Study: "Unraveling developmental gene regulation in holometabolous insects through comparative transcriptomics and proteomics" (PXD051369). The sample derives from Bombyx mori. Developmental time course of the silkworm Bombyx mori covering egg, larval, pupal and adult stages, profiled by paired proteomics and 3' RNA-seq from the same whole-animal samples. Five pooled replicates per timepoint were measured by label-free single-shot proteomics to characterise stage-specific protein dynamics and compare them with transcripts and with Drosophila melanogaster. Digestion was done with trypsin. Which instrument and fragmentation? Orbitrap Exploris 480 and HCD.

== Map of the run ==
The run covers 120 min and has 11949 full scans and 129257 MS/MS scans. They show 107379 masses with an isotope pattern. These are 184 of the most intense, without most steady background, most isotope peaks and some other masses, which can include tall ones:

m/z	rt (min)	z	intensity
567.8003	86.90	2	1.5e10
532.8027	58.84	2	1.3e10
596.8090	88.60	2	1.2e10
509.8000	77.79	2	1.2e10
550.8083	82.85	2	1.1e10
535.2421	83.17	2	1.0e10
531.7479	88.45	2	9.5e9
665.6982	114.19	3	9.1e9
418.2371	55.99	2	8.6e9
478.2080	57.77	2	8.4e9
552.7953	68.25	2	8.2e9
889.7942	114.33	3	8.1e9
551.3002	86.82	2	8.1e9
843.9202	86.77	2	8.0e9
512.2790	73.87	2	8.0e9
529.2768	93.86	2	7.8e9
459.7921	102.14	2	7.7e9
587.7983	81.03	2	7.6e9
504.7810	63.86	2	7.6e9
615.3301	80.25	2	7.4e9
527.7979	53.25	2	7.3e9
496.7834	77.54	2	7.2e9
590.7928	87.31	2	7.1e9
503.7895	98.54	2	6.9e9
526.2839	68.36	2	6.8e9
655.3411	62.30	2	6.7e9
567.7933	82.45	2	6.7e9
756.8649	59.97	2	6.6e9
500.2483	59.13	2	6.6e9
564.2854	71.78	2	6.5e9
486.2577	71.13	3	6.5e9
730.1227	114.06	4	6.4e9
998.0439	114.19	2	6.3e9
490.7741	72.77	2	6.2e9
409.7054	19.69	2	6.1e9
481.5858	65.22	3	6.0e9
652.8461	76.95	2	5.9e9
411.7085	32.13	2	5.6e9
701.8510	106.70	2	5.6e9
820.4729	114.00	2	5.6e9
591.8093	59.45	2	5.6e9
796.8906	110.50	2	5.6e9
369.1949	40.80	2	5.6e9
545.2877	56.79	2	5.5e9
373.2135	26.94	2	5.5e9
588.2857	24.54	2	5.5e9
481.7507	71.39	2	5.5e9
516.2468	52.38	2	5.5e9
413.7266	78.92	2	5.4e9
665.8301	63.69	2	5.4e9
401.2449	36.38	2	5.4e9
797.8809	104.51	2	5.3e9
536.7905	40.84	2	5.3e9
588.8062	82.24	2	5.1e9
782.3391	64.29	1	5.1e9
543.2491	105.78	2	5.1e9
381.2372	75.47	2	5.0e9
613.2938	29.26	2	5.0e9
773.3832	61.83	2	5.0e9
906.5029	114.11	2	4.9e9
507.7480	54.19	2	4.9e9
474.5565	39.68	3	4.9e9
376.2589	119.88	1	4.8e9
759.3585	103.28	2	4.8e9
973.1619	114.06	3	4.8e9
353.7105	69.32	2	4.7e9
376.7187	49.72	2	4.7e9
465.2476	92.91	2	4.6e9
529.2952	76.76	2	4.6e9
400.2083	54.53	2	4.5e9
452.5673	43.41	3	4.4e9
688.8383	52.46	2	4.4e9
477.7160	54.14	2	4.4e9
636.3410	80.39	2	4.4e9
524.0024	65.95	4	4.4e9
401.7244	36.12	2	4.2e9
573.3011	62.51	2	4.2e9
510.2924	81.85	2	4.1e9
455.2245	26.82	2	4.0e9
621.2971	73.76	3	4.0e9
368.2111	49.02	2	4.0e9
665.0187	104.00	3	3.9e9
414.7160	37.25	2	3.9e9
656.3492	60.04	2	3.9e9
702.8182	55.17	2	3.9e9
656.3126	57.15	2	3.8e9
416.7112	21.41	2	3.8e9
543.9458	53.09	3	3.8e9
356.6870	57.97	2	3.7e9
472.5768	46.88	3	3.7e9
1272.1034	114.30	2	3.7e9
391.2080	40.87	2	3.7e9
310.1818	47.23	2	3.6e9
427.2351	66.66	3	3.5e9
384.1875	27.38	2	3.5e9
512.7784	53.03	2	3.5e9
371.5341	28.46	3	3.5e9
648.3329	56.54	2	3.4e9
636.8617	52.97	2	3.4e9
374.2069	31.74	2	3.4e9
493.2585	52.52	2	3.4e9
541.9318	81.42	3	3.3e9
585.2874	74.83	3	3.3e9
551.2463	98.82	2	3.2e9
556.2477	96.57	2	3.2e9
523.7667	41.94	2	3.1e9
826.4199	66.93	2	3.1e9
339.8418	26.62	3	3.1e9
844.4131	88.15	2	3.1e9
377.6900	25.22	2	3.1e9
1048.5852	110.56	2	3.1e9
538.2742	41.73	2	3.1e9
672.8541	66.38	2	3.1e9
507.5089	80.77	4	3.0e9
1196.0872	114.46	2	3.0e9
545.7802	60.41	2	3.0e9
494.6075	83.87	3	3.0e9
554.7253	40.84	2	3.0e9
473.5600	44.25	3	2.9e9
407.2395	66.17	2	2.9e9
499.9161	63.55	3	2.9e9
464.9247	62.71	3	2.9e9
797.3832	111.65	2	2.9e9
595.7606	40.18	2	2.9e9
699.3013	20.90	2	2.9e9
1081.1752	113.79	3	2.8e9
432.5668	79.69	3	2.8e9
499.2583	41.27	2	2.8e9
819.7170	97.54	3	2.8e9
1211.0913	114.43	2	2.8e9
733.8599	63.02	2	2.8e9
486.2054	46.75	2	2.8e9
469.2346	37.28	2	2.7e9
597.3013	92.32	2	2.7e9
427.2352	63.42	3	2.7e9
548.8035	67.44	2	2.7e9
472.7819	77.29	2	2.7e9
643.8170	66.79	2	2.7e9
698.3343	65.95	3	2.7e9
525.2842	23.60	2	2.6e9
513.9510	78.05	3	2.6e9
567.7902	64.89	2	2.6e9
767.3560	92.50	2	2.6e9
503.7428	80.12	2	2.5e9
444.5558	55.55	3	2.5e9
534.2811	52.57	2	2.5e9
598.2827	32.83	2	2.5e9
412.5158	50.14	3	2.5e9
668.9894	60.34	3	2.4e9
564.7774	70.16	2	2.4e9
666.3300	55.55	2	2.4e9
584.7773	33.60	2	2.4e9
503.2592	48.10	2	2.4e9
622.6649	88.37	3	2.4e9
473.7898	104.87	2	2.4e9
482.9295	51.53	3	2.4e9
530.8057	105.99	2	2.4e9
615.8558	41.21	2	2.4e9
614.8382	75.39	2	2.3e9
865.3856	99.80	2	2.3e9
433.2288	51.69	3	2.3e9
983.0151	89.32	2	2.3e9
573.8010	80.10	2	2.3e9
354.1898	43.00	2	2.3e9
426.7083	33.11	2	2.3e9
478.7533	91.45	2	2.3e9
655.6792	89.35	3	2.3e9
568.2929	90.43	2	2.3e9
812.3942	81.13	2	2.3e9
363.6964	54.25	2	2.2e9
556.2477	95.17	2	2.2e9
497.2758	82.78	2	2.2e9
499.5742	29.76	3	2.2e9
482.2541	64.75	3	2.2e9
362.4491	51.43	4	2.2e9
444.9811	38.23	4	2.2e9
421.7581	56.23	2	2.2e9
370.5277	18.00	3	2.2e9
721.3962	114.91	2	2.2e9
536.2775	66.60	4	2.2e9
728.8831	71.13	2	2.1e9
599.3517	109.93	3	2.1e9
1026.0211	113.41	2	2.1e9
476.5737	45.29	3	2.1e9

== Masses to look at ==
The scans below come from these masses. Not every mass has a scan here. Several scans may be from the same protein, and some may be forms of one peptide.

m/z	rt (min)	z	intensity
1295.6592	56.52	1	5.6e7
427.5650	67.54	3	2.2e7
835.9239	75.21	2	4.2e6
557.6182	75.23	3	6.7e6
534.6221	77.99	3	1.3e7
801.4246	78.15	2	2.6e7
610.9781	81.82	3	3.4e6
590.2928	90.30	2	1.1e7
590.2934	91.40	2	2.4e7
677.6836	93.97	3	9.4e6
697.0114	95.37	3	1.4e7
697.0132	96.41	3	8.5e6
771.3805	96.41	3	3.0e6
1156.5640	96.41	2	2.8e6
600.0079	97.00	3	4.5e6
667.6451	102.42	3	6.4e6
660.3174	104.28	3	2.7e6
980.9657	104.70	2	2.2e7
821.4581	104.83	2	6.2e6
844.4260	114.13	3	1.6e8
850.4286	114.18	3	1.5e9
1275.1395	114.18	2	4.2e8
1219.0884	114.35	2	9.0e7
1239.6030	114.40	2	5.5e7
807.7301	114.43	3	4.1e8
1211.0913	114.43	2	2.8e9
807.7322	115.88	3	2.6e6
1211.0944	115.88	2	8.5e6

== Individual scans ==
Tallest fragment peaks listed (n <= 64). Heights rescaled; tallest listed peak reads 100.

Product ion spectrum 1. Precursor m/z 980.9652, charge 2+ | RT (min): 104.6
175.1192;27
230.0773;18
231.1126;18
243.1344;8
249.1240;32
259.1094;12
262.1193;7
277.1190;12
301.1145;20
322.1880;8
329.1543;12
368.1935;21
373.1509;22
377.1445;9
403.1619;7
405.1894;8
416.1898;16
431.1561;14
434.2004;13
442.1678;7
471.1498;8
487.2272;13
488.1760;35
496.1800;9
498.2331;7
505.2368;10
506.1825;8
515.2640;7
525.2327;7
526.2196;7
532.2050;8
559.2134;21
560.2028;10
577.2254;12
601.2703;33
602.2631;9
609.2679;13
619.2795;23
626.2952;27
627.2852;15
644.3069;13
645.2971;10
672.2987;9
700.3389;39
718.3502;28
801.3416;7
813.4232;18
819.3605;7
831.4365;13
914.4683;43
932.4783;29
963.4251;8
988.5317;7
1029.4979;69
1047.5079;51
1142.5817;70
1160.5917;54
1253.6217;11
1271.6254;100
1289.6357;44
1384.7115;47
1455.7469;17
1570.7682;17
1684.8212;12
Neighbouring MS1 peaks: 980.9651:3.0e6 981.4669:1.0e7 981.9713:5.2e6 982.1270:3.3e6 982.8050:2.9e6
Best candidate: none found

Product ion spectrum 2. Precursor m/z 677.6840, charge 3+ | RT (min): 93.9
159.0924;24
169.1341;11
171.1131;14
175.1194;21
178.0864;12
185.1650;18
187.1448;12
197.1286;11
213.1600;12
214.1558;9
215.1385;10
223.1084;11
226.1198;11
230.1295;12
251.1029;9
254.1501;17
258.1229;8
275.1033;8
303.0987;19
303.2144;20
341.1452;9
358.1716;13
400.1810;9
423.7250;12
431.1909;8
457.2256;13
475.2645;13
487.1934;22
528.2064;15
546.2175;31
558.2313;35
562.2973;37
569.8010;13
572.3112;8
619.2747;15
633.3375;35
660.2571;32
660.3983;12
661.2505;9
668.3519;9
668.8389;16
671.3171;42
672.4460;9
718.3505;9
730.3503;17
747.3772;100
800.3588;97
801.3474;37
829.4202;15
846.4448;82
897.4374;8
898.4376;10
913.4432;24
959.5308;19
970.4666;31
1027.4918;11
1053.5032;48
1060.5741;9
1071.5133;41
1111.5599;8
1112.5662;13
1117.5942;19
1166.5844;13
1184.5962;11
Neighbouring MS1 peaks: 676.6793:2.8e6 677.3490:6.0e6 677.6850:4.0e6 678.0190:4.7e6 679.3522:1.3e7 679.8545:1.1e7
Best candidate: ERN(+0.98)DALELGAIVNASGDRK selected as M+2, probability 90%
Protein: a variant or close relative of Low molecular mass lipoprotein PBMHP-12 (P09335)
Marked peaks:
303.2144,y2
423.7250,y8(2+)
475.2645,y4
562.2973,y5
633.3375,y6
730.3503,y7-17
747.3772,y7
829.4202,y8-17
846.4448,y8
959.5308,y9
1166.5844,b11-17

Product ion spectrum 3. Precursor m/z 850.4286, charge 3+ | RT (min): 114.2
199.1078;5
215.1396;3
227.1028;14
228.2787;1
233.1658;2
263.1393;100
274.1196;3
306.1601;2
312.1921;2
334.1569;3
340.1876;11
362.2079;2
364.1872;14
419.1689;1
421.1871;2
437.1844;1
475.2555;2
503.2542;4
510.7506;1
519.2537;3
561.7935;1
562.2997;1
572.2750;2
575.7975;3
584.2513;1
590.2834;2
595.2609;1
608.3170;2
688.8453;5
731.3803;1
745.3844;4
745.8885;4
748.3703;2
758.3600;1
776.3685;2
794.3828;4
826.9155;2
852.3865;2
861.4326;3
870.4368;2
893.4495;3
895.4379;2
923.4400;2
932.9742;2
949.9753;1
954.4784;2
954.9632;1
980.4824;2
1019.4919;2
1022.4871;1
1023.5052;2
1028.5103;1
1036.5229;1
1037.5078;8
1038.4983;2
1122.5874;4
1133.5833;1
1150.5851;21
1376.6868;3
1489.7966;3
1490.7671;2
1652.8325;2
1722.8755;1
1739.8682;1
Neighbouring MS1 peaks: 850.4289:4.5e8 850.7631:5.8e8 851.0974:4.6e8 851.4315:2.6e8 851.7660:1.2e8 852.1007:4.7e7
Best candidate: KAVGHDGEVSGLPEIYSWFITPF, probability 99%
Protein: a variant or close relative of Low molecular mass lipoprotein PBMHP-12 (P09335)
Marked peaks:
199.1078,int(TP)
215.1396,int(IT)
227.1028,int(PE)
263.1393,y2
274.1196,int(SW)
306.1601,int(WF-28)
312.1921,int(ITP)
334.1569,int(WF)
340.1876,int(LPE)
362.2079,int(FIT)
364.1872,y3
419.1689,int(YSW-18)
421.1871,int(SWF)
437.1844,int(YSW)
503.2542,int(PEIY)
519.2537,b11(2+)
575.7975,b12(2+)
584.2513,int(YSWF)
590.2834,int(PEIYS)
608.3170,b6
688.8453,b14(2+)
745.3844,b15(2+)
745.8885,b15(2+) 13C
776.3685,b8-18
794.3828,b8
826.9155,b16(2+)
861.4326,b17-18(2+)
870.4368,b17(2+)
893.4495,b9
954.4784,b18-18(2+)
954.9632,b18-17(2+)
980.4824,b10
1019.4919,b11-18
1037.5078,b11
1122.5874,a12
1150.5851,b12
1376.6868,b14
1652.8325,b16
1739.8682,b17

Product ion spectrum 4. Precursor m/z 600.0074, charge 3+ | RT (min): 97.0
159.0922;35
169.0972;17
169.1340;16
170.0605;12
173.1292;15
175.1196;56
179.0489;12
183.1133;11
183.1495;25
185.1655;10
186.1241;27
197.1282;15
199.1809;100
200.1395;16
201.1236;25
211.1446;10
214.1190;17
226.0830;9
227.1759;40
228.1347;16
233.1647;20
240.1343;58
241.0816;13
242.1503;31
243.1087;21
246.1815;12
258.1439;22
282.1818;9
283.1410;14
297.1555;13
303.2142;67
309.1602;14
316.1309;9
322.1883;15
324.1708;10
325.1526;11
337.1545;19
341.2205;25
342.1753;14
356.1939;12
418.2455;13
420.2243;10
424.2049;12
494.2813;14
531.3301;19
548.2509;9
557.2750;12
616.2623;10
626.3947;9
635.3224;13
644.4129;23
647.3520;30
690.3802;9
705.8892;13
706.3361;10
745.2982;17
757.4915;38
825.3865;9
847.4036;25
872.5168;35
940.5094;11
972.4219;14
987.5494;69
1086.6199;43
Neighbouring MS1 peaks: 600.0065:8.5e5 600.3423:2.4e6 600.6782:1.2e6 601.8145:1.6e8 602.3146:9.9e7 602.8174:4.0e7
Best candidate: GSIIQNVVDDLIIDKR, probability 99%
Protein: a variant or close relative of Low molecular mass lipoprotein PBMHP-12 (P09335)
Marked peaks:
175.1196,y1
240.1343,b3-18
258.1439,b3
303.2142,y2
356.1939,int(IQN)
418.2455,y3
494.2813,y8(2+)
531.3301,y4
626.3947,y5-18
644.4129,y5
705.8892,y12-17(2+)
757.4915,y6
872.5168,y7
987.5494,y8
1086.6199,y9

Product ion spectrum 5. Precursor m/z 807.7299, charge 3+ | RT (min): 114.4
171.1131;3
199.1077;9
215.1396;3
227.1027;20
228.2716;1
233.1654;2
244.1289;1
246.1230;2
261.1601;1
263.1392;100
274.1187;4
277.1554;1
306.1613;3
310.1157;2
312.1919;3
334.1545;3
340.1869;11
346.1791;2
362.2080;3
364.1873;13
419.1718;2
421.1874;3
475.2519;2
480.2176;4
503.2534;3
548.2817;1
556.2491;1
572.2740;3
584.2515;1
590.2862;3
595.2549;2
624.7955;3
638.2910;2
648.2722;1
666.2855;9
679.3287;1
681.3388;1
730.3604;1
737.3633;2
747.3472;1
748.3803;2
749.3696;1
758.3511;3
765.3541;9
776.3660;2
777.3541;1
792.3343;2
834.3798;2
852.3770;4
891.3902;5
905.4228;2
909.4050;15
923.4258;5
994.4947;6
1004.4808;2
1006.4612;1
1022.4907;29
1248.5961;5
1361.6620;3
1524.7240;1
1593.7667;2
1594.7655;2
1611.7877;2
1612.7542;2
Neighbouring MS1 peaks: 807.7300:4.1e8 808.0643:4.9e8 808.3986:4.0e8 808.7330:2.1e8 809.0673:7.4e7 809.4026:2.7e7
Relative to scan 3, this peptide measures about 128.10 Da lighter. Recurring here: scan 3's y2 and y3. Shifted by that mass: scan 3's b6 to 480.2176 (b5 here), b8 to 666.2855 (b7 here), b9 to 765.3541 (b8 here), b10 to 852.3770 (b9 here), b11 to 909.4050 (b10 here).
Best candidate: AVGHDGEVSGLPEIYSWFITPF, probability 99%
Protein: a variant or close relative of Low molecular mass lipoprotein PBMHP-12 (P09335)
Marked peaks:
171.1131,b2
199.1077,int(TP)
215.1396,int(IT)
227.1027,int(PE)
233.1654,int(FI-28)
244.1289,int(VSG)
246.1230,int(SW-28)
261.1601,int(FI)
263.1392,y2
274.1187,int(SW)
277.1554,int(IY)
306.1613,int(WF-28)
310.1157,int(GHD)
312.1919,int(ITP)
334.1545,int(WF)
340.1869,int(LPE)
346.1791,y3-18
362.2080,int(FIT)
364.1873,y3
421.1874,int(SWF)
480.2176,b5
503.2534,int(PEIY)
584.2515,int(YSWF)
590.2862,int(PEIYS)
624.7955,b13(2+)
638.2910,a7
648.2722,b7-18
666.2855,b7
681.3388,b14(2+)
737.3633,a8
747.3472,b8-18
765.3541,b8
776.3660,int(PEIYSW)
834.3798,b9-18
852.3770,b9
891.3902,b10-18
909.4050,b10
994.4947,a11
1004.4808,b11-18
1022.4907,b11
1248.5961,b13
1361.6620,b14
1524.7240,b15
1593.7667,b16-18
1594.7655,b16-18 13C

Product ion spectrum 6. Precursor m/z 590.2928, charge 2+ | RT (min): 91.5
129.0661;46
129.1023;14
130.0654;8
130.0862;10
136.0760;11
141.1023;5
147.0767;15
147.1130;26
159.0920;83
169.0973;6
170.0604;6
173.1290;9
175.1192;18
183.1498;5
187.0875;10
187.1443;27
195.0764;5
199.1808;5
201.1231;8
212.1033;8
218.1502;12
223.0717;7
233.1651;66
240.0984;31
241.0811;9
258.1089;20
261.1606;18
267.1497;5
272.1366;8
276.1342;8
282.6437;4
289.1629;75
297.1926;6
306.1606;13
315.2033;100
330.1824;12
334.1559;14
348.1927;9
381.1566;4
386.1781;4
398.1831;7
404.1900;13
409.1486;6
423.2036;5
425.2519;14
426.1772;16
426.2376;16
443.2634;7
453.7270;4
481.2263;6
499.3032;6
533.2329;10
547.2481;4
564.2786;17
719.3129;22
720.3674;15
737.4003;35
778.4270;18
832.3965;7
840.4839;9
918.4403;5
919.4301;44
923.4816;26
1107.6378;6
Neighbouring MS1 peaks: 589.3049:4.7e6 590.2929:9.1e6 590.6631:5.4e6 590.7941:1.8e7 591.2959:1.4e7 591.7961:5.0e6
Best candidate: FISLWEDNR, probability 99%
Protein: a variant or close relative of Low molecular mass lipoprotein PBMHP-12 (P09335)
Marked peaks:
159.0920,imm W
175.1192,y1
233.1651,a2
261.1606,b2
272.1366,y2-17
289.1629,y2
330.1824,b3-18
348.1927,b3
386.1781,y3-18
404.1900,y3
443.2634,b4-18
533.2329,y4
719.3129,y5
832.3965,y6
919.4301,y7

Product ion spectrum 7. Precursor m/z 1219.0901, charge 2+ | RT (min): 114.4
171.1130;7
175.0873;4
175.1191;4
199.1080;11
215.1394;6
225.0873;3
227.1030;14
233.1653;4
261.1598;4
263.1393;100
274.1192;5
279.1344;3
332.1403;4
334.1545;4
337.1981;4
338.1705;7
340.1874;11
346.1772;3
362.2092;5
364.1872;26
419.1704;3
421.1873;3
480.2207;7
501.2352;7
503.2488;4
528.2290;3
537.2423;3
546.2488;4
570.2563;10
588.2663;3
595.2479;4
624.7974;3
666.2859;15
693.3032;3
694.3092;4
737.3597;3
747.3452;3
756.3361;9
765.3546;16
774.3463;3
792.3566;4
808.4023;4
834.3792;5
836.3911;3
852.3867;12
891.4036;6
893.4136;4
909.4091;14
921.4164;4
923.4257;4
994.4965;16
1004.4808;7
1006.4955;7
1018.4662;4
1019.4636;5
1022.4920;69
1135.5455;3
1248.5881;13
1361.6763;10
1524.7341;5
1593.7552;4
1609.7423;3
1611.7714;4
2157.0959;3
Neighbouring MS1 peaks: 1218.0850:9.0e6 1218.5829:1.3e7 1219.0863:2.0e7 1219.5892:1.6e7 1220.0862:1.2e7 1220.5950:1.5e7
Relative to scan 5, this peptide measures about 16.00 Da heavier. Shared peaks include that scan's b10, b11, b13, b13(2+), b14, b15, y2 and y3.
Best candidate: AVGHDGEVSGLPEIYSW(+15.99)FITPF, probability 70%
Protein: a variant or close relative of Low molecular mass lipoprotein PBMHP-12 (P09335), if the peptide is right
Marked peaks:
171.1130,b2
199.1080,int(TP)
215.1394,int(IT)
227.1030,int(PE)
233.1653,int(FI-28)
261.1598,int(FI)
263.1393,y2
340.1874,int(LPE)
346.1772,y3-18
362.2092,int(FIT)
364.1872,y3
480.2207,b5
503.2488,int(PEIY)
537.2423,b6
624.7974,b13(2+)
666.2859,b7
737.3597,a8
747.3452,b8-18
765.3546,b8
792.3566,int(PEIYSW(+15.99))
808.4023,y6-18
834.3792,b9-18
852.3867,b9
891.4036,b10-18
909.4091,b10
994.4965,a11
1004.4808,b11-18
1022.4920,b11
1248.5881,b13
1361.6763,b14
1524.7341,b15
1593.7552,b16-18
1611.7714,b16

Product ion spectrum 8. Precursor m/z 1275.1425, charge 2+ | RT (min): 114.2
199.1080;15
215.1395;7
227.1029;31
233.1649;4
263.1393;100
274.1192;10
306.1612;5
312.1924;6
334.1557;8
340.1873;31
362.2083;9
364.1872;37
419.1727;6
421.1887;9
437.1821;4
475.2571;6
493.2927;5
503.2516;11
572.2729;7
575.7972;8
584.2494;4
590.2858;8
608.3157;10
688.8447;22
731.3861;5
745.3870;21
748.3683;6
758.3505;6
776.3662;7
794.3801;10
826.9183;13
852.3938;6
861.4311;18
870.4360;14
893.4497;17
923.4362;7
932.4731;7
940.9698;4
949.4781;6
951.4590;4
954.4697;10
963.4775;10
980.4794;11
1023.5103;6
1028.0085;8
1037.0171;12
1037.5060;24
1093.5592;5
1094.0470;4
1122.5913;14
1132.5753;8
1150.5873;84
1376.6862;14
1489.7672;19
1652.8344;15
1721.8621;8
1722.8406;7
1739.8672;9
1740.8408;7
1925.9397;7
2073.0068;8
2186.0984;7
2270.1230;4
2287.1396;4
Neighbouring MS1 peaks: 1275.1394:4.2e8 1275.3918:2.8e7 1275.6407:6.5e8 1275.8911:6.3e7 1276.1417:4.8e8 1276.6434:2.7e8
Same neutral mass as scan 3, at another charge and at about the same time. The peaks in common include that scan's b14(2+), b15(2+), b16, b16(2+), b17, b17(2+), y2 and y3.
Best candidate: KAVGHDGEVSGLPEIYSWFITPF, probability 99%
Protein: a variant or close relative of Low molecular mass lipoprotein PBMHP-12 (P09335)
Marked peaks:
199.1080,int(TP)
215.1395,int(IT)
227.1029,int(PE)
263.1393,y2
274.1192,int(SW)
306.1612,int(WF-28)
312.1924,int(ITP)
334.1557,int(WF)
340.1873,int(LPE)
362.2083,int(FIT)
364.1872,y3
419.1727,int(YSW-18)
421.1887,int(SWF)
437.1821,int(YSW)
493.2927,b5
503.2516,int(PEIY)
575.7972,b12(2+)
584.2494,int(YSWF)
590.2858,int(PEIYS)
608.3157,b6
688.8447,b14(2+)
745.3870,b15(2+)
776.3662,b8-18
794.3801,b8
826.9183,b16(2+)
861.4311,b17-18(2+)
870.4360,b17(2+)
893.4497,b9
954.4697,b18-18(2+)
963.4775,b18(2+)
980.4794,b10
1028.0085,b19-18(2+)
1037.0171,b19(2+)
1037.5060,b11
1093.5592,b20(2+)
1122.5913,a12
1132.5753,b12-18
1150.5873,b12
1376.6862,b14
1489.7672,b15
1652.8344,b16
1721.8621,b17-18
1722.8406,b17-17
1739.8672,b17
1925.9397,b18
2073.0068,b19
2186.0984,b20
2270.1230,b21-17
2287.1396,b21

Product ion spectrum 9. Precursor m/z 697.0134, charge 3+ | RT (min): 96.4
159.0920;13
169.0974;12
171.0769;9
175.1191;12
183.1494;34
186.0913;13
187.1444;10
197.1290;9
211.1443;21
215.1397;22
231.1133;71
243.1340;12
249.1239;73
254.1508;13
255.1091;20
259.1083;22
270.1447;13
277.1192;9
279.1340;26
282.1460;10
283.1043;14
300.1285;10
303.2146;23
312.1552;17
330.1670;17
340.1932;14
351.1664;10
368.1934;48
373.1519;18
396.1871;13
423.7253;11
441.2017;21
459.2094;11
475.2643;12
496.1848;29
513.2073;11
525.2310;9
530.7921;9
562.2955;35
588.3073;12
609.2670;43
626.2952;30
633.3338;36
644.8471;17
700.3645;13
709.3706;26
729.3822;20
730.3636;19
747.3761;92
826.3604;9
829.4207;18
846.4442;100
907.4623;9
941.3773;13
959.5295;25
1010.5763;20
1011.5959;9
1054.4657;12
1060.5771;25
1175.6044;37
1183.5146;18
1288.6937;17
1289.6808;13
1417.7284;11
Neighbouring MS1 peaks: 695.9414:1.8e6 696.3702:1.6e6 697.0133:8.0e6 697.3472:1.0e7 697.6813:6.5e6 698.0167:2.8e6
Best candidate: EFND(-18.01)ALELDTIVNASGDRK, probability 80%; EFNDALE(-18.01)LDTIVNASGDRK, probability 5%
These differ only in where the modification sits.
Protein: a variant or close relative of Low molecular mass lipoprotein PBMHP-12 (P09335)
Marked peaks (best match):
187.1444,int(TI-28)
197.1290,int(TI-18)
215.1397,int(TI)
243.1340,int(LE)
249.1239,a2
259.1083,b2-18
277.1192,b2
282.1460,int(D(-18.01)AL)
283.1043,int(ND(-18.01)A)
303.2146,y2
312.1552,int(LDT-18)
330.1670,int(LDT)
373.1519,b3-18
396.1871,int(ND(-18.01)AL)
423.7253,y8(2+)
459.2094,int(ELDT)
475.2643,y4
530.7921,y10(2+)
562.2955,y5
588.3073,y11(2+)
633.3338,y6
644.8471,y12(2+)
700.3645,y13-18(2+)
709.3706,y13(2+)
747.3761,y7
829.4207,y8-17
846.4442,y8
959.5295,y9
1060.5771,y10
1175.6044,y11
1288.6937,y12
1417.7284,y13

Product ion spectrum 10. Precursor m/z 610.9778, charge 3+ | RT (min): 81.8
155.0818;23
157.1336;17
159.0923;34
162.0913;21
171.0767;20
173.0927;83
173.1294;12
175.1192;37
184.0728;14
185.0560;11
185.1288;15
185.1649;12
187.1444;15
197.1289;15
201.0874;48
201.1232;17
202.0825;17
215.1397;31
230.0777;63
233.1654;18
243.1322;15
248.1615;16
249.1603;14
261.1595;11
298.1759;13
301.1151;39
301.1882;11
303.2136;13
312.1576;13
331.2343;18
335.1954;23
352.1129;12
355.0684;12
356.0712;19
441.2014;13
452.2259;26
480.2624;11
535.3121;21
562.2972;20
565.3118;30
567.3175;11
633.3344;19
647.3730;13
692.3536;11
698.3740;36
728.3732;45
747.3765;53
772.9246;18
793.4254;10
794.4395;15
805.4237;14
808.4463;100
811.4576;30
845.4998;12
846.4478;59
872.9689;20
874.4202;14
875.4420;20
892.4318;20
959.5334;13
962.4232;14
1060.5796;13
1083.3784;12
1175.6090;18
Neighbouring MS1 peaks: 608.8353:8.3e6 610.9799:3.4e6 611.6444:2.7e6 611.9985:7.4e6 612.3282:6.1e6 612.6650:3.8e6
Best candidate: NDALELDTIVNASGDRK, probability 99%
Protein: a variant or close relative of Low molecular mass lipoprotein PBMHP-12 (P09335)
Marked peaks:
202.0825,a2
230.0777,b2
301.1151,b3
303.2136,y2
562.2972,y5
633.3344,y6
747.3765,y7
846.4478,y8
959.5334,y9
1060.5796,y10
1175.6090,y11

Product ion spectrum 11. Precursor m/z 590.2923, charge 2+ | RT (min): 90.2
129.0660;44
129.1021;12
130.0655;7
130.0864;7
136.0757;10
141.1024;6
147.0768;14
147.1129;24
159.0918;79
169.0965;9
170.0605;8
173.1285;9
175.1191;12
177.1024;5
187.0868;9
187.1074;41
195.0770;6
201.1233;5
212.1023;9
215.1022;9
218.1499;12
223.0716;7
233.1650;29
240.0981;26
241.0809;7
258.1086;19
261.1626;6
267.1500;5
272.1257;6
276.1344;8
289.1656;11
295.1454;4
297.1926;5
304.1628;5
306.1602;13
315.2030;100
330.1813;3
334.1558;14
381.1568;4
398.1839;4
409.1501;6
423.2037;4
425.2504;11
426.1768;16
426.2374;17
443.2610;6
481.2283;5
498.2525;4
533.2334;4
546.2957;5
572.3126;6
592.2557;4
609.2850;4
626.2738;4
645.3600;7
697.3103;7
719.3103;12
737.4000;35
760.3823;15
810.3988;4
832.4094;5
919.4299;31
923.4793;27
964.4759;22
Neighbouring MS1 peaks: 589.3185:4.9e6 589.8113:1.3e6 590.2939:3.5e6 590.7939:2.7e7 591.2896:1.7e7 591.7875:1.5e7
The same precursor as scan 6. Shared peaks include that scan's b2, y1, y2, y4, y5, y6 and y7.
Best candidate: FISLWEDNR, probability 99%
Protein: a variant or close relative of Low molecular mass lipoprotein PBMHP-12 (P09335)
Marked peaks:
159.0918,imm W
175.1191,y1
233.1650,a2
261.1626,b2
289.1656,y2
330.1813,b3-18
443.2610,b4-18
533.2334,y4
719.3103,y5
832.4094,y6
919.4299,y7

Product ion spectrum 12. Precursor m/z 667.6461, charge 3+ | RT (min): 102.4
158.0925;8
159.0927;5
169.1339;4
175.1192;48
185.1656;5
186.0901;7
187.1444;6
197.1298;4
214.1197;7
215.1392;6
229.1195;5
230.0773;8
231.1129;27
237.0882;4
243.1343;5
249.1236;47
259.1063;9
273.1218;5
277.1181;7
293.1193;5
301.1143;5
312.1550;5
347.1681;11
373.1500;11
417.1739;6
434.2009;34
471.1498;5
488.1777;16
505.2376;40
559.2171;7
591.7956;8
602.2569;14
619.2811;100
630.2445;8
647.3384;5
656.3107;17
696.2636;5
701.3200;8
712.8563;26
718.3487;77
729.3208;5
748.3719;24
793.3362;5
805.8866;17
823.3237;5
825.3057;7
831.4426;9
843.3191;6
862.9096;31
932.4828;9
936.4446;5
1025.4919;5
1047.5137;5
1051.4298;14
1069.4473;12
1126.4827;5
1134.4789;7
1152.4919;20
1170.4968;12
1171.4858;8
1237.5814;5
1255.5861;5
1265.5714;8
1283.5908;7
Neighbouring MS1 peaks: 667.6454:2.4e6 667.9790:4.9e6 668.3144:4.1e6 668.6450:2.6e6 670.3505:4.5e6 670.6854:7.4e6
Best candidate: EFNDALELDTIVNASGDR with a sodium ion in place of a proton (+21.982 Da) (unlocalised), probability 90%
Protein: a variant or close relative of Low molecular mass lipoprotein PBMHP-12 (P09335)
Marked peaks:
158.0925,y1-17
175.1192,y1
187.1444,int(TI-28)
197.1298,int(TI-18)
214.1197,int(VN)
215.1392,int(TI)
230.0773,int(ND)
243.1343,int(LE)
249.1236,a2
259.1063,b2-18
273.1218,y2-17
277.1181,b2
301.1143,int(NDA)
347.1681,y3
373.1500,b3-18
417.1739,y4-17
434.2009,y4
488.1777,b4-18
505.2376,y5
559.2171,b5-18
591.7956,y11(2+)
602.2569,y6-17
619.2811,y6
656.3107,y12(2+)
701.3200,y7-17
712.8563,y13(2+)
718.3487,y7
748.3719,y14(2+)
805.8866,y15(2+)
862.9096,y16(2+)
932.4828,y9
936.4446,y17(2+)
1051.4298,b9-18
1069.4473,b9
1152.4919,b10-18
1170.4968,b10
1255.5861,a11
1265.5714,b11-18
1283.5908,b11

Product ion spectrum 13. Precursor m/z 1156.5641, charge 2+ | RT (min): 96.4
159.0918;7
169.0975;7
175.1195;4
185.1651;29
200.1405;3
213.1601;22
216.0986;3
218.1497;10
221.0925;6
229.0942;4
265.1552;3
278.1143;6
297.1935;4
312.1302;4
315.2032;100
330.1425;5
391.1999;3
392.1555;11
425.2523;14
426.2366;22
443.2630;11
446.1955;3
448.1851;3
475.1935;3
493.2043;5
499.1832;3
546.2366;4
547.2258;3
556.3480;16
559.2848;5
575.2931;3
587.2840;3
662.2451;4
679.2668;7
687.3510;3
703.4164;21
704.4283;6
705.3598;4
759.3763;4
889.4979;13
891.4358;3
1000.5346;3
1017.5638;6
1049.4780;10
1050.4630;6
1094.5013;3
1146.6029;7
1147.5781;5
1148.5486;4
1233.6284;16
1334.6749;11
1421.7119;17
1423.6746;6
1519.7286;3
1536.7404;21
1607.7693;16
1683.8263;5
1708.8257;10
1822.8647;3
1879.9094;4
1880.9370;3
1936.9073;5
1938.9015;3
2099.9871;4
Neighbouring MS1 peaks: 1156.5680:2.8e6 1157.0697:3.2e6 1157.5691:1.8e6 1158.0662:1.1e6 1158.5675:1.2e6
Best candidate: LVYGGNTADSTSEQWFLQPAK, probability 99%
Protein: a variant or close relative of Low molecular mass lipoprotein PBMHP-12 (P09335)
Marked peaks:
159.0918,imm W
169.0975,int(PA)
185.1651,a2
200.1405,y2-18
213.1601,b2
216.0986,int(NT)
218.1497,y2
221.0925,int(YG)
229.0942,int(GGN)
278.1143,int(YGG)
297.1935,y3-18
315.2032,y3
330.1425,int(GGNT)
392.1555,int(YGGN)
425.2523,y4-18
426.2366,y4-17
443.2630,y4
556.3480,y5
587.2840,b6-17
687.3510,b7-18
703.4164,y6
705.3598,b7
759.3763,b8-17
889.4979,y7
891.4358,b9
1000.5346,y8-17
1017.5638,y8
1146.6029,y9
1147.5781,p-18(2+)
1233.6284,y10
1334.6749,y11
1421.7119,y12
1519.7286,y13-17
1536.7404,y13
1607.7693,y14
1708.8257,y15
1822.8647,y16
1879.9094,y17
1936.9073,y18
2099.9871,y19

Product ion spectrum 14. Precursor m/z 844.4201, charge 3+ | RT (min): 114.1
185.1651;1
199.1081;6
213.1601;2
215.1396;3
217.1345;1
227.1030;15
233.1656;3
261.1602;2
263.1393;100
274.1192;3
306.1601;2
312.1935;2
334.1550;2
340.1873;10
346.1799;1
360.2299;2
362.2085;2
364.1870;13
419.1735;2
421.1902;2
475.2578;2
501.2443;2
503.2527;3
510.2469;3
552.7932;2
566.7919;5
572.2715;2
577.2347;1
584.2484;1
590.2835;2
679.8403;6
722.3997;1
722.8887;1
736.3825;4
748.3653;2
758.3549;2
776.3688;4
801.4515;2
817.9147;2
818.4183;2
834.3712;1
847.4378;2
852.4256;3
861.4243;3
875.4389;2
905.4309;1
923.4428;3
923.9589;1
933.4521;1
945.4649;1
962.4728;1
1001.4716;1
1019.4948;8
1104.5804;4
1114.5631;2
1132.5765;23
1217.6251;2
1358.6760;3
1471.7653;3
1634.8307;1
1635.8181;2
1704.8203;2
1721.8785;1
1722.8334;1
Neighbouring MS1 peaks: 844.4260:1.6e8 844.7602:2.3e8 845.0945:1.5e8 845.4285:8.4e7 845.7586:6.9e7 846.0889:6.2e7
Against scan 3, the neutral mass is about 18.03 Da lighter. The peaks in common include that scan's y2 and y3. Shifted by that mass, divided by the ion's charge: that scan's b8 to 776.3688, b9 to 875.4389, b10 to 962.4728, b11 to 1019.4948, b11(2+) to 510.2469.
Best candidate: KAVGHD(-18.01)GEVSGLPEIYSWFITPF, probability 60%; KAVGHDGE(-18.01)VSGLPEIYSWFITPF, probability 30%
These differ only in where the modification sits.
Protein: a variant or close relative of Low molecular mass lipoprotein PBMHP-12 (P09335)
Marked peaks (best match):
199.1081,int(TP)
215.1396,int(IT)
227.1030,int(PE)
233.1656,int(FI-28)
261.1602,int(FI)
263.1393,y2
274.1192,int(SW)
306.1601,int(WF-28)
312.1935,int(ITP)
334.1550,int(WF)
340.1873,int(LPE)
346.1799,y3-18
362.2085,int(FIT)
364.1870,y3
421.1902,int(SWF)
501.2443,b11-18(2+)
503.2527,int(PEIY)
510.2469,b11(2+)
566.7919,b12(2+)
584.2484,int(YSWF)
590.2835,int(PEIYS)
679.8403,b14(2+)
736.3825,b15(2+)
758.3549,b8-18
776.3688,b8
817.9147,b16(2+)
818.4183,b16(2+) 13C
852.4256,b17-18(2+)
861.4243,b17(2+)
875.4389,b9
945.4649,b18-18(2+)
962.4728,b10
1001.4716,b11-18
1019.4948,b11
1104.5804,a12
1114.5631,b12-18
1132.5765,b12
1358.6760,b14
1471.7653,b15
1634.8307,b16
1704.8203,b17-17

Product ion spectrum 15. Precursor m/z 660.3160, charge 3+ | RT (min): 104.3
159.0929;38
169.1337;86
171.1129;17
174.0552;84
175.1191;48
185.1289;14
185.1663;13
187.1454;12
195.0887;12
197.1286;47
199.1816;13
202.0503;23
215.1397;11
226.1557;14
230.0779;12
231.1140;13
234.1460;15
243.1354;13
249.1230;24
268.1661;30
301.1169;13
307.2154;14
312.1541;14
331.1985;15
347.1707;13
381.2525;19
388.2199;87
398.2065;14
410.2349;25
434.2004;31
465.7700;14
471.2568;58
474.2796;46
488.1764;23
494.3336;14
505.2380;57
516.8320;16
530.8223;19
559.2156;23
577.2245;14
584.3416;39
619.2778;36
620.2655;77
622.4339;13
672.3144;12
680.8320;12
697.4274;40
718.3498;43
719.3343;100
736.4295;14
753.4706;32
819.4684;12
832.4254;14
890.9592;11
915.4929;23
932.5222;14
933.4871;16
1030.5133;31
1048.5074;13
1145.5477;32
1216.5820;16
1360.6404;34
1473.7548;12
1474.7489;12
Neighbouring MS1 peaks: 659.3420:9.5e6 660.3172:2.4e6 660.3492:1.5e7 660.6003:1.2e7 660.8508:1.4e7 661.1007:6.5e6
Compared with scan 12, the neutral mass is about 21.99 Da lighter. The peaks in common include scan 12's y1, y3, y4, y5, y6 and y7.
Best candidate: EFNDALELDTIVNASGDR, probability 90%
Protein: a variant or close relative of Low molecular mass lipoprotein PBMHP-12 (P09335)
Marked peaks:
175.1191,y1
249.1230,a2
301.1169,int(NDA)
347.1707,y3
434.2004,y4
488.1764,b4-18
505.2380,y5
559.2156,b5-18
577.2245,b5
619.2778,y6
718.3498,y7
1473.7548,y14
1474.7489,y14 13C

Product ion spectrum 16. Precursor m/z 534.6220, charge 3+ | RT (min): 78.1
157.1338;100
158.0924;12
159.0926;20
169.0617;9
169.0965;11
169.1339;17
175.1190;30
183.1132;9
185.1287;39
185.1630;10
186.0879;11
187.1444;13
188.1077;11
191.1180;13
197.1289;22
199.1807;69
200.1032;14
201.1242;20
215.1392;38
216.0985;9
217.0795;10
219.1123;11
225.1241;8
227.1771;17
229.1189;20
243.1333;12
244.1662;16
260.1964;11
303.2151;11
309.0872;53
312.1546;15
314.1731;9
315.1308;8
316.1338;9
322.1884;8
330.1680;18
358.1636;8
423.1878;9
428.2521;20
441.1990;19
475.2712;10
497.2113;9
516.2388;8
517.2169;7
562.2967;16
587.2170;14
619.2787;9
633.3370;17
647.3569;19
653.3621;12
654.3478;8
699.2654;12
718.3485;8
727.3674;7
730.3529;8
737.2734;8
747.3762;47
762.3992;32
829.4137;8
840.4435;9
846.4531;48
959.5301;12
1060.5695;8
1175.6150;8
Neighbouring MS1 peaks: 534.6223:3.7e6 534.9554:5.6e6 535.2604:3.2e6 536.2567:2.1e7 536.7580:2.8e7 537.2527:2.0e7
Against scan 10, this peptide measures about 229.07 Da lighter. The peaks in common include that scan's y2, y5, y6, y7, y8, y9, y10 and y11.
Best candidate: ALELDTIVNASGDRK, probability 99%
Protein: a variant or close relative of Low molecular mass lipoprotein PBMHP-12 (P09335)
Marked peaks:
157.1338,a2
185.1287,b2
216.0985,int(ASG)
303.2151,y2
312.1546,int(LDT-18)
314.1731,b3
330.1680,int(LDT)
358.1636,int(ELD)
428.2521,int(TIVN)
475.2712,y4
562.2967,y5
633.3370,y6
730.3529,y7-17
747.3762,y7
829.4137,y8-17
846.4531,y8
959.5301,y9
1060.5695,y10
1175.6150,y11

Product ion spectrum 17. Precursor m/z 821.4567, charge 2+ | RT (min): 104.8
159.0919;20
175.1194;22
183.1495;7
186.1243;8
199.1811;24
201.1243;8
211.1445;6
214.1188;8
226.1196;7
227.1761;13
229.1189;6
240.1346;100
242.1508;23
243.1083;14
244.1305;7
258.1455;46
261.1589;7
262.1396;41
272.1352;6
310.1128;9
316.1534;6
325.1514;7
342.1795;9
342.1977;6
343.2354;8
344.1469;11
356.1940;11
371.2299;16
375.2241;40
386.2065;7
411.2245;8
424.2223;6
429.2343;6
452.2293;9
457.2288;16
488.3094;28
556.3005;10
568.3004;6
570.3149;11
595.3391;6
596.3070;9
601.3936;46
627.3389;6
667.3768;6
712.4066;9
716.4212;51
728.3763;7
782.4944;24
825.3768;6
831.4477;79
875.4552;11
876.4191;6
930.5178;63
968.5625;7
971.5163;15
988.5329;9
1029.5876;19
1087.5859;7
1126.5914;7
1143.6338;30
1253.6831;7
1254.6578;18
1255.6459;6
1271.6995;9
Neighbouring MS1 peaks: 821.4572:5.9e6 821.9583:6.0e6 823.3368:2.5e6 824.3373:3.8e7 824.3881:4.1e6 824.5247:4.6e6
Compared with scan 4, the neutral mass is about 156.10 Da lighter. Recurring here: scan 4's b3. Shifted by that mass: that scan's y3 to 262.1396 (y2 here), y4 to 375.2241 (y3 here), y5 to 488.3094 (y4 here), y6 to 601.3936 (y5 here), y7 to 716.4212 (y6 here).
Best candidate: GSIIQNVVDDLIIDK, probability 99%
Protein: a variant or close relative of Low molecular mass lipoprotein PBMHP-12 (P09335)
Marked peaks:
186.1243,int(NV-28)
199.1811,int(II-28)
201.1243,int(SI)
214.1188,int(NV)
227.1761,int(II)
229.1189,int(DL)
240.1346,b3-18
242.1508,int(IQ)
243.1083,int(QN)
244.1305,y2-18
258.1455,b3
262.1396,y2
342.1795,int(QNV)
343.2354,a4
344.1469,int(DDL)
356.1940,int(IQN)
371.2299,b4
375.2241,y3
457.2288,int(DDLI)
488.3094,y4
596.3070,b6-17
601.3936,y5
627.3389,y11-18(2+)
712.4066,b7
716.4212,y6
831.4477,y7
930.5178,y8
1029.5876,y9
1143.6338,y10
1253.6831,y11-18
1254.6578,y11-17
1271.6995,y11

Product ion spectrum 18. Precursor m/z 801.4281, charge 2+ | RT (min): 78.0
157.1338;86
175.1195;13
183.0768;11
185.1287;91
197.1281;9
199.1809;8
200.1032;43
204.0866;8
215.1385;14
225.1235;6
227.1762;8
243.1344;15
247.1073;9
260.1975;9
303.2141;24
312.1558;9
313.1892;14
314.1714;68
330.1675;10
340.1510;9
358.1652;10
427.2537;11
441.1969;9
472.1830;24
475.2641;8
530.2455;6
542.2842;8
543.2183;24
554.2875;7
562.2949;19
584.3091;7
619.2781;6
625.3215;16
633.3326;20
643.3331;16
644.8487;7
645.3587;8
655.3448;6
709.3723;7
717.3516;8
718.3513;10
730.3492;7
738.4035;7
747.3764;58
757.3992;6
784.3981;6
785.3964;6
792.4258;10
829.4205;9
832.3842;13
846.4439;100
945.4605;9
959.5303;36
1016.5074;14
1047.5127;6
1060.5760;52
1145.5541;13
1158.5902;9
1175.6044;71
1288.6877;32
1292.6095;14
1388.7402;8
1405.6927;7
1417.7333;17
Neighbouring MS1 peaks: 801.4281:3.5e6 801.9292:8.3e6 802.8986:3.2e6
The same neutral mass as scan 16, at another charge and at about the same time. The peaks in common include that scan's y4, y5, y6, y7, y8, y9, y10 and y11.
Best candidate: ALELDTIVNASGDRK, probability 99%
Protein: a variant or close relative of Low molecular mass lipoprotein PBMHP-12 (P09335)
Marked peaks:
157.1338,a2
185.1287,b2
197.1281,int(TI-18)
215.1385,int(TI)
225.1235,int(LE-18)
243.1344,int(LE)
303.2141,y2
312.1558,int(LDT-18)
314.1714,b3
330.1675,int(LDT)
427.2537,b4
475.2641,y4
542.2842,b5
562.2949,y5
625.3215,b6-18
633.3326,y6
643.3331,b6
644.8487,y12(2+)
709.3723,y13(2+)
730.3492,y7-17
738.4035,b7-18
747.3764,y7
757.3992,y14-17(2+)
792.4258,p-18(2+)
829.4205,y8-17
846.4439,y8
959.5303,y9
1060.5760,y10
1175.6044,y11
1288.6877,y12
1417.7333,y13

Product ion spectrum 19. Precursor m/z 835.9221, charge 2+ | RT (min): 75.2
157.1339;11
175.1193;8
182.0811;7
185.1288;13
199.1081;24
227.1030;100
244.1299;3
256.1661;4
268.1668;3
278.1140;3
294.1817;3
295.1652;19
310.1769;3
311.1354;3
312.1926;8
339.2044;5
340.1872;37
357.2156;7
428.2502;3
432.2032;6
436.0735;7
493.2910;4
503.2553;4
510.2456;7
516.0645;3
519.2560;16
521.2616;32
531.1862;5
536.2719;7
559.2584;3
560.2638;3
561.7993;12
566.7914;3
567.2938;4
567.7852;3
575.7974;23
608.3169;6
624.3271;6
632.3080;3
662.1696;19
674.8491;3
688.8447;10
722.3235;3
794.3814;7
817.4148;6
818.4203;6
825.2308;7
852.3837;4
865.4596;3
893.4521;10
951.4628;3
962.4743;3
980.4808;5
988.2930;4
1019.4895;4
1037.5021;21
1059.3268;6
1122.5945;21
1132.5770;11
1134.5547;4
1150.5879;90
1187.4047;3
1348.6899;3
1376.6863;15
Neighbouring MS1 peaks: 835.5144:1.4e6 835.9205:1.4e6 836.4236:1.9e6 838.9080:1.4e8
Compared with scan 3, the neutral mass is about 878.43 Da lighter. The peaks in common include that scan's b9, b10, b11, b11(2+), b12, b12(2+), b14 and b14(2+).
Best candidate: KAVGHDGEVSGLPEIY, probability 99%
Protein: a variant or close relative of Low molecular mass lipoprotein PBMHP-12 (P09335)
Marked peaks:
182.0811,y1
199.1081,int(PE-28)
227.1030,int(PE)
244.1299,int(VSG)
268.1668,int(GLP)
295.1652,y2
339.2044,b4-17
340.1872,int(LPE)
357.2156,int(VSGL)
493.2910,b5
503.2553,y4-18
510.2456,b11-18(2+)
519.2560,b11(2+)
521.2616,y4
566.7914,b12-18(2+)
575.7974,b12(2+)
608.3169,b6
624.3271,b13(2+)
688.8447,b14(2+)
794.3814,b8
865.4596,a9
893.4521,b9
962.4743,b10-18
980.4808,b10
1019.4895,b11-18
1037.5021,b11
1122.5945,a12
1132.5770,b12-18
1150.5879,b12
1348.6899,a14
1376.6863,b14

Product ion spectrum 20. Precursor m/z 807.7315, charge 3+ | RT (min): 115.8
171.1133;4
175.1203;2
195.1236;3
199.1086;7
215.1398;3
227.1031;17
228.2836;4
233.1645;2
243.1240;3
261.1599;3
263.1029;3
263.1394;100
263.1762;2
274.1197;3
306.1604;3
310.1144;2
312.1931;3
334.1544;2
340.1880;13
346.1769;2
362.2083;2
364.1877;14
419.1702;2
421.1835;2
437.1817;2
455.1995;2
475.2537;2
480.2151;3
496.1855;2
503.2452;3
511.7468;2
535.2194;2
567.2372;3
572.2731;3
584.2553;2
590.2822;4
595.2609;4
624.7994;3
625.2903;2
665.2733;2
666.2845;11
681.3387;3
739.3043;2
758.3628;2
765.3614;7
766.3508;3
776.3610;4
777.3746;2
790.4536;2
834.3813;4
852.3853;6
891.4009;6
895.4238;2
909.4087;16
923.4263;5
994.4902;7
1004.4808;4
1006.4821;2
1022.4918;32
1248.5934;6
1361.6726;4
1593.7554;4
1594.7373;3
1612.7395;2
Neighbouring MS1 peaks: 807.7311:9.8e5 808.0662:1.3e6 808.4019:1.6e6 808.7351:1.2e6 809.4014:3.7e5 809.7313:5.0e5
Same precursor as scan 5. The peaks in common include scan 5's b10, b11, b13, b13(2+), b14, b14(2+), y2 and y3.
Best candidate: AVGHDGEVSGLPEIYSWFITPF, probability 99%
Protein: a variant or close relative of Low molecular mass lipoprotein PBMHP-12 (P09335)
Marked peaks:
171.1133,b2
199.1086,int(TP)
215.1398,int(IT)
227.1031,int(PE)
233.1645,int(FI-28)
261.1599,int(FI)
263.1394,y2
274.1197,int(SW)
306.1604,int(WF-28)
310.1144,int(GHD)
312.1931,int(ITP)
334.1544,int(WF)
340.1880,int(LPE)
346.1769,y3-18
362.2083,int(FIT)
364.1877,y3
419.1702,int(YSW-18)
437.1817,int(YSW)
511.7468,b11(2+)
584.2553,int(YSWF)
590.2822,int(PEIYS)
624.7994,b13(2+)
666.2845,b7
681.3387,b14(2+)
765.3614,b8
776.3610,int(PEIYSW)
834.3813,b9-18
852.3853,b9
891.4009,b10-18
909.4087,b10
994.4902,a11
1004.4808,b11-18
1022.4918,b11
1248.5934,b13
1361.6726,b14
1593.7554,b16-18

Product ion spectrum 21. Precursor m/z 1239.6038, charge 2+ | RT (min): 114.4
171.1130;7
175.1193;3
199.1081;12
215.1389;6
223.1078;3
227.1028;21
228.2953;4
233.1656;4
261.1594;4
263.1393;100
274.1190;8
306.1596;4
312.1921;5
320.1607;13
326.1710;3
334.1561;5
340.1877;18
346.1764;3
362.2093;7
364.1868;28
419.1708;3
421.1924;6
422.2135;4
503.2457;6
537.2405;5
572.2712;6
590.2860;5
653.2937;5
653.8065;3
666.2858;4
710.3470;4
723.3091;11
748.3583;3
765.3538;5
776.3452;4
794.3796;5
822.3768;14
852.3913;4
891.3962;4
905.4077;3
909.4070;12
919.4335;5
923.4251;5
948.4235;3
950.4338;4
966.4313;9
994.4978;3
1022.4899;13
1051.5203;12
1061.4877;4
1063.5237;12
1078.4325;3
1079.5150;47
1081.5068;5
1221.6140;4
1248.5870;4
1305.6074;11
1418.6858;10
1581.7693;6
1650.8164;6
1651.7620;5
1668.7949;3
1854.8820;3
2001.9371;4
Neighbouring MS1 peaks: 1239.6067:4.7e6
Relative to scan 20, the neutral mass is about 57.02 Da heavier. Shared peaks include scan 20's b2, y2 and y3. Moved by the same mass: scan 20's b7 to 723.3091, b8 to 822.3768, b9 to 909.4070, b10 to 966.4313, b11 to 1079.5150.
Best candidate: AVGH(+57.02)DGEVSGLPEIYSWFITPF, probability 65%; (+57.02)-AVGHDGEVSGLPEIYSWFITPF, probability 5%
These differ only in where the modification sits.
Protein: a variant or close relative of Low molecular mass lipoprotein PBMHP-12 (P09335), if the peptide is right
Marked peaks (best match):
171.1130,b2
199.1081,int(TP)
215.1389,int(IT)
227.1028,int(PE)
233.1656,int(FI-28)
261.1594,int(FI)
263.1393,y2
274.1190,int(SW)
306.1596,int(WF-28)
312.1921,int(ITP)
334.1561,int(WF)
340.1877,int(LPE)
346.1764,y3-18
362.2093,int(FIT)
364.1868,y3
422.2135,b4
537.2405,b5
590.2860,int(PEIYS)
723.3091,b7
794.3796,a8
822.3768,b8
891.3962,b9-18
909.4070,b9
948.4235,b10-18
966.4313,b10
1051.5203,a11
1061.4877,b11-18
1079.5150,b11
1305.6074,b13
1418.6858,b14
1581.7693,b15
1668.7949,b16
1854.8820,b17
2001.9371,b18

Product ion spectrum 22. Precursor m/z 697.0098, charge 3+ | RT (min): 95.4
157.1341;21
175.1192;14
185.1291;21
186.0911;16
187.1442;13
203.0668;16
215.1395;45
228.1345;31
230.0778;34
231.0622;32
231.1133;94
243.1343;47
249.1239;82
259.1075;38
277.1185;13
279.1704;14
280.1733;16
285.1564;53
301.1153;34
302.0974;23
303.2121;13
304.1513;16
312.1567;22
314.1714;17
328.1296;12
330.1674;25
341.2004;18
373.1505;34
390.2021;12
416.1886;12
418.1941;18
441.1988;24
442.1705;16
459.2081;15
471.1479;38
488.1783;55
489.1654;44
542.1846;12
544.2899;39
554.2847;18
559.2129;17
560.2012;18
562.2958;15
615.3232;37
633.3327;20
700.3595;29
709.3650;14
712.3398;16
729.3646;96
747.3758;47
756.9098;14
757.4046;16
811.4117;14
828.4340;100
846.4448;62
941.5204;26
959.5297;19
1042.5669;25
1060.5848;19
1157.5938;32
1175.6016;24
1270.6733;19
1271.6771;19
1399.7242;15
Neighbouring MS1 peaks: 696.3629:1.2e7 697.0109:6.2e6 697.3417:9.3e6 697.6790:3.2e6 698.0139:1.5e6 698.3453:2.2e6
Best candidate: no confident match

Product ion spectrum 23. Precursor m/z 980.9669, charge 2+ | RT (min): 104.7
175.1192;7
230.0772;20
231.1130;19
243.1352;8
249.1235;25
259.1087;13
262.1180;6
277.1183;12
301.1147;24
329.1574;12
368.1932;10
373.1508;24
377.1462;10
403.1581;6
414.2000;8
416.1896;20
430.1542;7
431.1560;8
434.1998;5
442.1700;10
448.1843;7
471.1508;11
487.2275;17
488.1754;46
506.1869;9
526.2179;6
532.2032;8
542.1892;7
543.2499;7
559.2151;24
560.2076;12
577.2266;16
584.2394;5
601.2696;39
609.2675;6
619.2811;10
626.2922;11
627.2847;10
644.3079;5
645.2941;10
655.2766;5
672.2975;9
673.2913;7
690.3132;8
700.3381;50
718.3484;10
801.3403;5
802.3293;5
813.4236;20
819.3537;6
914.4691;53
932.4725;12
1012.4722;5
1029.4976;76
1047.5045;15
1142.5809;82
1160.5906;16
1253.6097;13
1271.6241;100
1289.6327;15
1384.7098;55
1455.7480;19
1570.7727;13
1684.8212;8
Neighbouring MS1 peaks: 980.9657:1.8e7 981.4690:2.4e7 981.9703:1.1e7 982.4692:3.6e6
Best candidate: no reliable match

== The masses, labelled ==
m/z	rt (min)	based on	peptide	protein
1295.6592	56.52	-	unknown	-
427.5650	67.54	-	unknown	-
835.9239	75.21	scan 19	KAVGHDGEVSGLPEIY	a variant or close relative of Low molecular mass lipoprotein PBMHP-12 (P09335)
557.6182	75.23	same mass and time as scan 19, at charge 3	KAVGHDGEVSGLPEIY	a variant or close relative of Low molecular mass lipoprotein PBMHP-12 (P09335)
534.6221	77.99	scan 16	ALELDTIVNASGDRK	a variant or close relative of Low molecular mass lipoprotein PBMHP-12 (P09335)
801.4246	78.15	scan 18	ALELDTIVNASGDRK	a variant or close relative of Low molecular mass lipoprotein PBMHP-12 (P09335)
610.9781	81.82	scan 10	NDALELDTIVNASGDRK	a variant or close relative of Low molecular mass lipoprotein PBMHP-12 (P09335)
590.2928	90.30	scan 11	FISLWEDNR	a variant or close relative of Low molecular mass lipoprotein PBMHP-12 (P09335)
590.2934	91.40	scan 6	FISLWEDNR	a variant or close relative of Low molecular mass lipoprotein PBMHP-12 (P09335)
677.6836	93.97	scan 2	ERN(+0.98)DALELGAIVNASGDRK selected as M+2	a variant or close relative of Low molecular mass lipoprotein PBMHP-12 (P09335)
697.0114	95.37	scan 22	unknown	-
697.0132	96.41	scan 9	EFND(-18.01)ALELDTIVNASGDRK (site uncertain)	a variant or close relative of Low molecular mass lipoprotein PBMHP-12 (P09335)
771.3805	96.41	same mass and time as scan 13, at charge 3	LVYGGNTADSTSEQWFLQPAK	a variant or close relative of Low molecular mass lipoprotein PBMHP-12 (P09335)
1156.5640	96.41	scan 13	LVYGGNTADSTSEQWFLQPAK	a variant or close relative of Low molecular mass lipoprotein PBMHP-12 (P09335)
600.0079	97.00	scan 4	GSIIQNVVDDLIIDKR	a variant or close relative of Low molecular mass lipoprotein PBMHP-12 (P09335)
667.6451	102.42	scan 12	EFNDALELDTIVNASGDR + a sodium ion in place of a proton (+21.982 Da) (site open)	a variant or close relative of Low molecular mass lipoprotein PBMHP-12 (P09335)
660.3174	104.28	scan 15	EFNDALELDTIVNASGDR	a variant or close relative of Low molecular mass lipoprotein PBMHP-12 (P09335)
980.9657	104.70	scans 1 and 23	unknown	-
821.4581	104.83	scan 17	GSIIQNVVDDLIIDK	a variant or close relative of Low molecular mass lipoprotein PBMHP-12 (P09335)
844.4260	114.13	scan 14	KAVGHD(-18.01)GEVSGLPEIYSWFITPF (site uncertain)	a variant or close relative of Low molecular mass lipoprotein PBMHP-12 (P09335)
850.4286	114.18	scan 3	KAVGHDGEVSGLPEIYSWFITPF	a variant or close relative of Low molecular mass lipoprotein PBMHP-12 (P09335)
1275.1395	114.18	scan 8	KAVGHDGEVSGLPEIYSWFITPF	a variant or close relative of Low molecular mass lipoprotein PBMHP-12 (P09335)
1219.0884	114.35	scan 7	AVGHDGEVSGLPEIYSW(+15.99)FITPF (uncertain)	a variant or close relative of Low molecular mass lipoprotein PBMHP-12 (P09335), if the peptide is right
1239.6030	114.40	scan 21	AVGH(+57.02)DGEVSGLPEIYSWFITPF (uncertain)	a variant or close relative of Low molecular mass lipoprotein PBMHP-12 (P09335), if the peptide is right
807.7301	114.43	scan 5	AVGHDGEVSGLPEIYSWFITPF	a variant or close relative of Low molecular mass lipoprotein PBMHP-12 (P09335)
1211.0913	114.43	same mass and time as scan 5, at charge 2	AVGHDGEVSGLPEIYSWFITPF	a variant or close relative of Low molecular mass lipoprotein PBMHP-12 (P09335)
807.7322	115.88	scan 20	AVGHDGEVSGLPEIYSWFITPF	a variant or close relative of Low molecular mass lipoprotein PBMHP-12 (P09335)
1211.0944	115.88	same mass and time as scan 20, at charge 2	AVGHDGEVSGLPEIYSWFITPF	a variant or close relative of Low molecular mass lipoprotein PBMHP-12 (P09335)

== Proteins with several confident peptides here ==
- Scans 2, 3, 4, 5, 6, 8, 9, 10, 11, 12, 13, 14, 15, 16, 17, 18, 19 and 20: 12 peptides of Low molecular mass lipoprotein PBMHP-12 (P09335) or of its close relatives. Scans 7 and 21 may belong here too.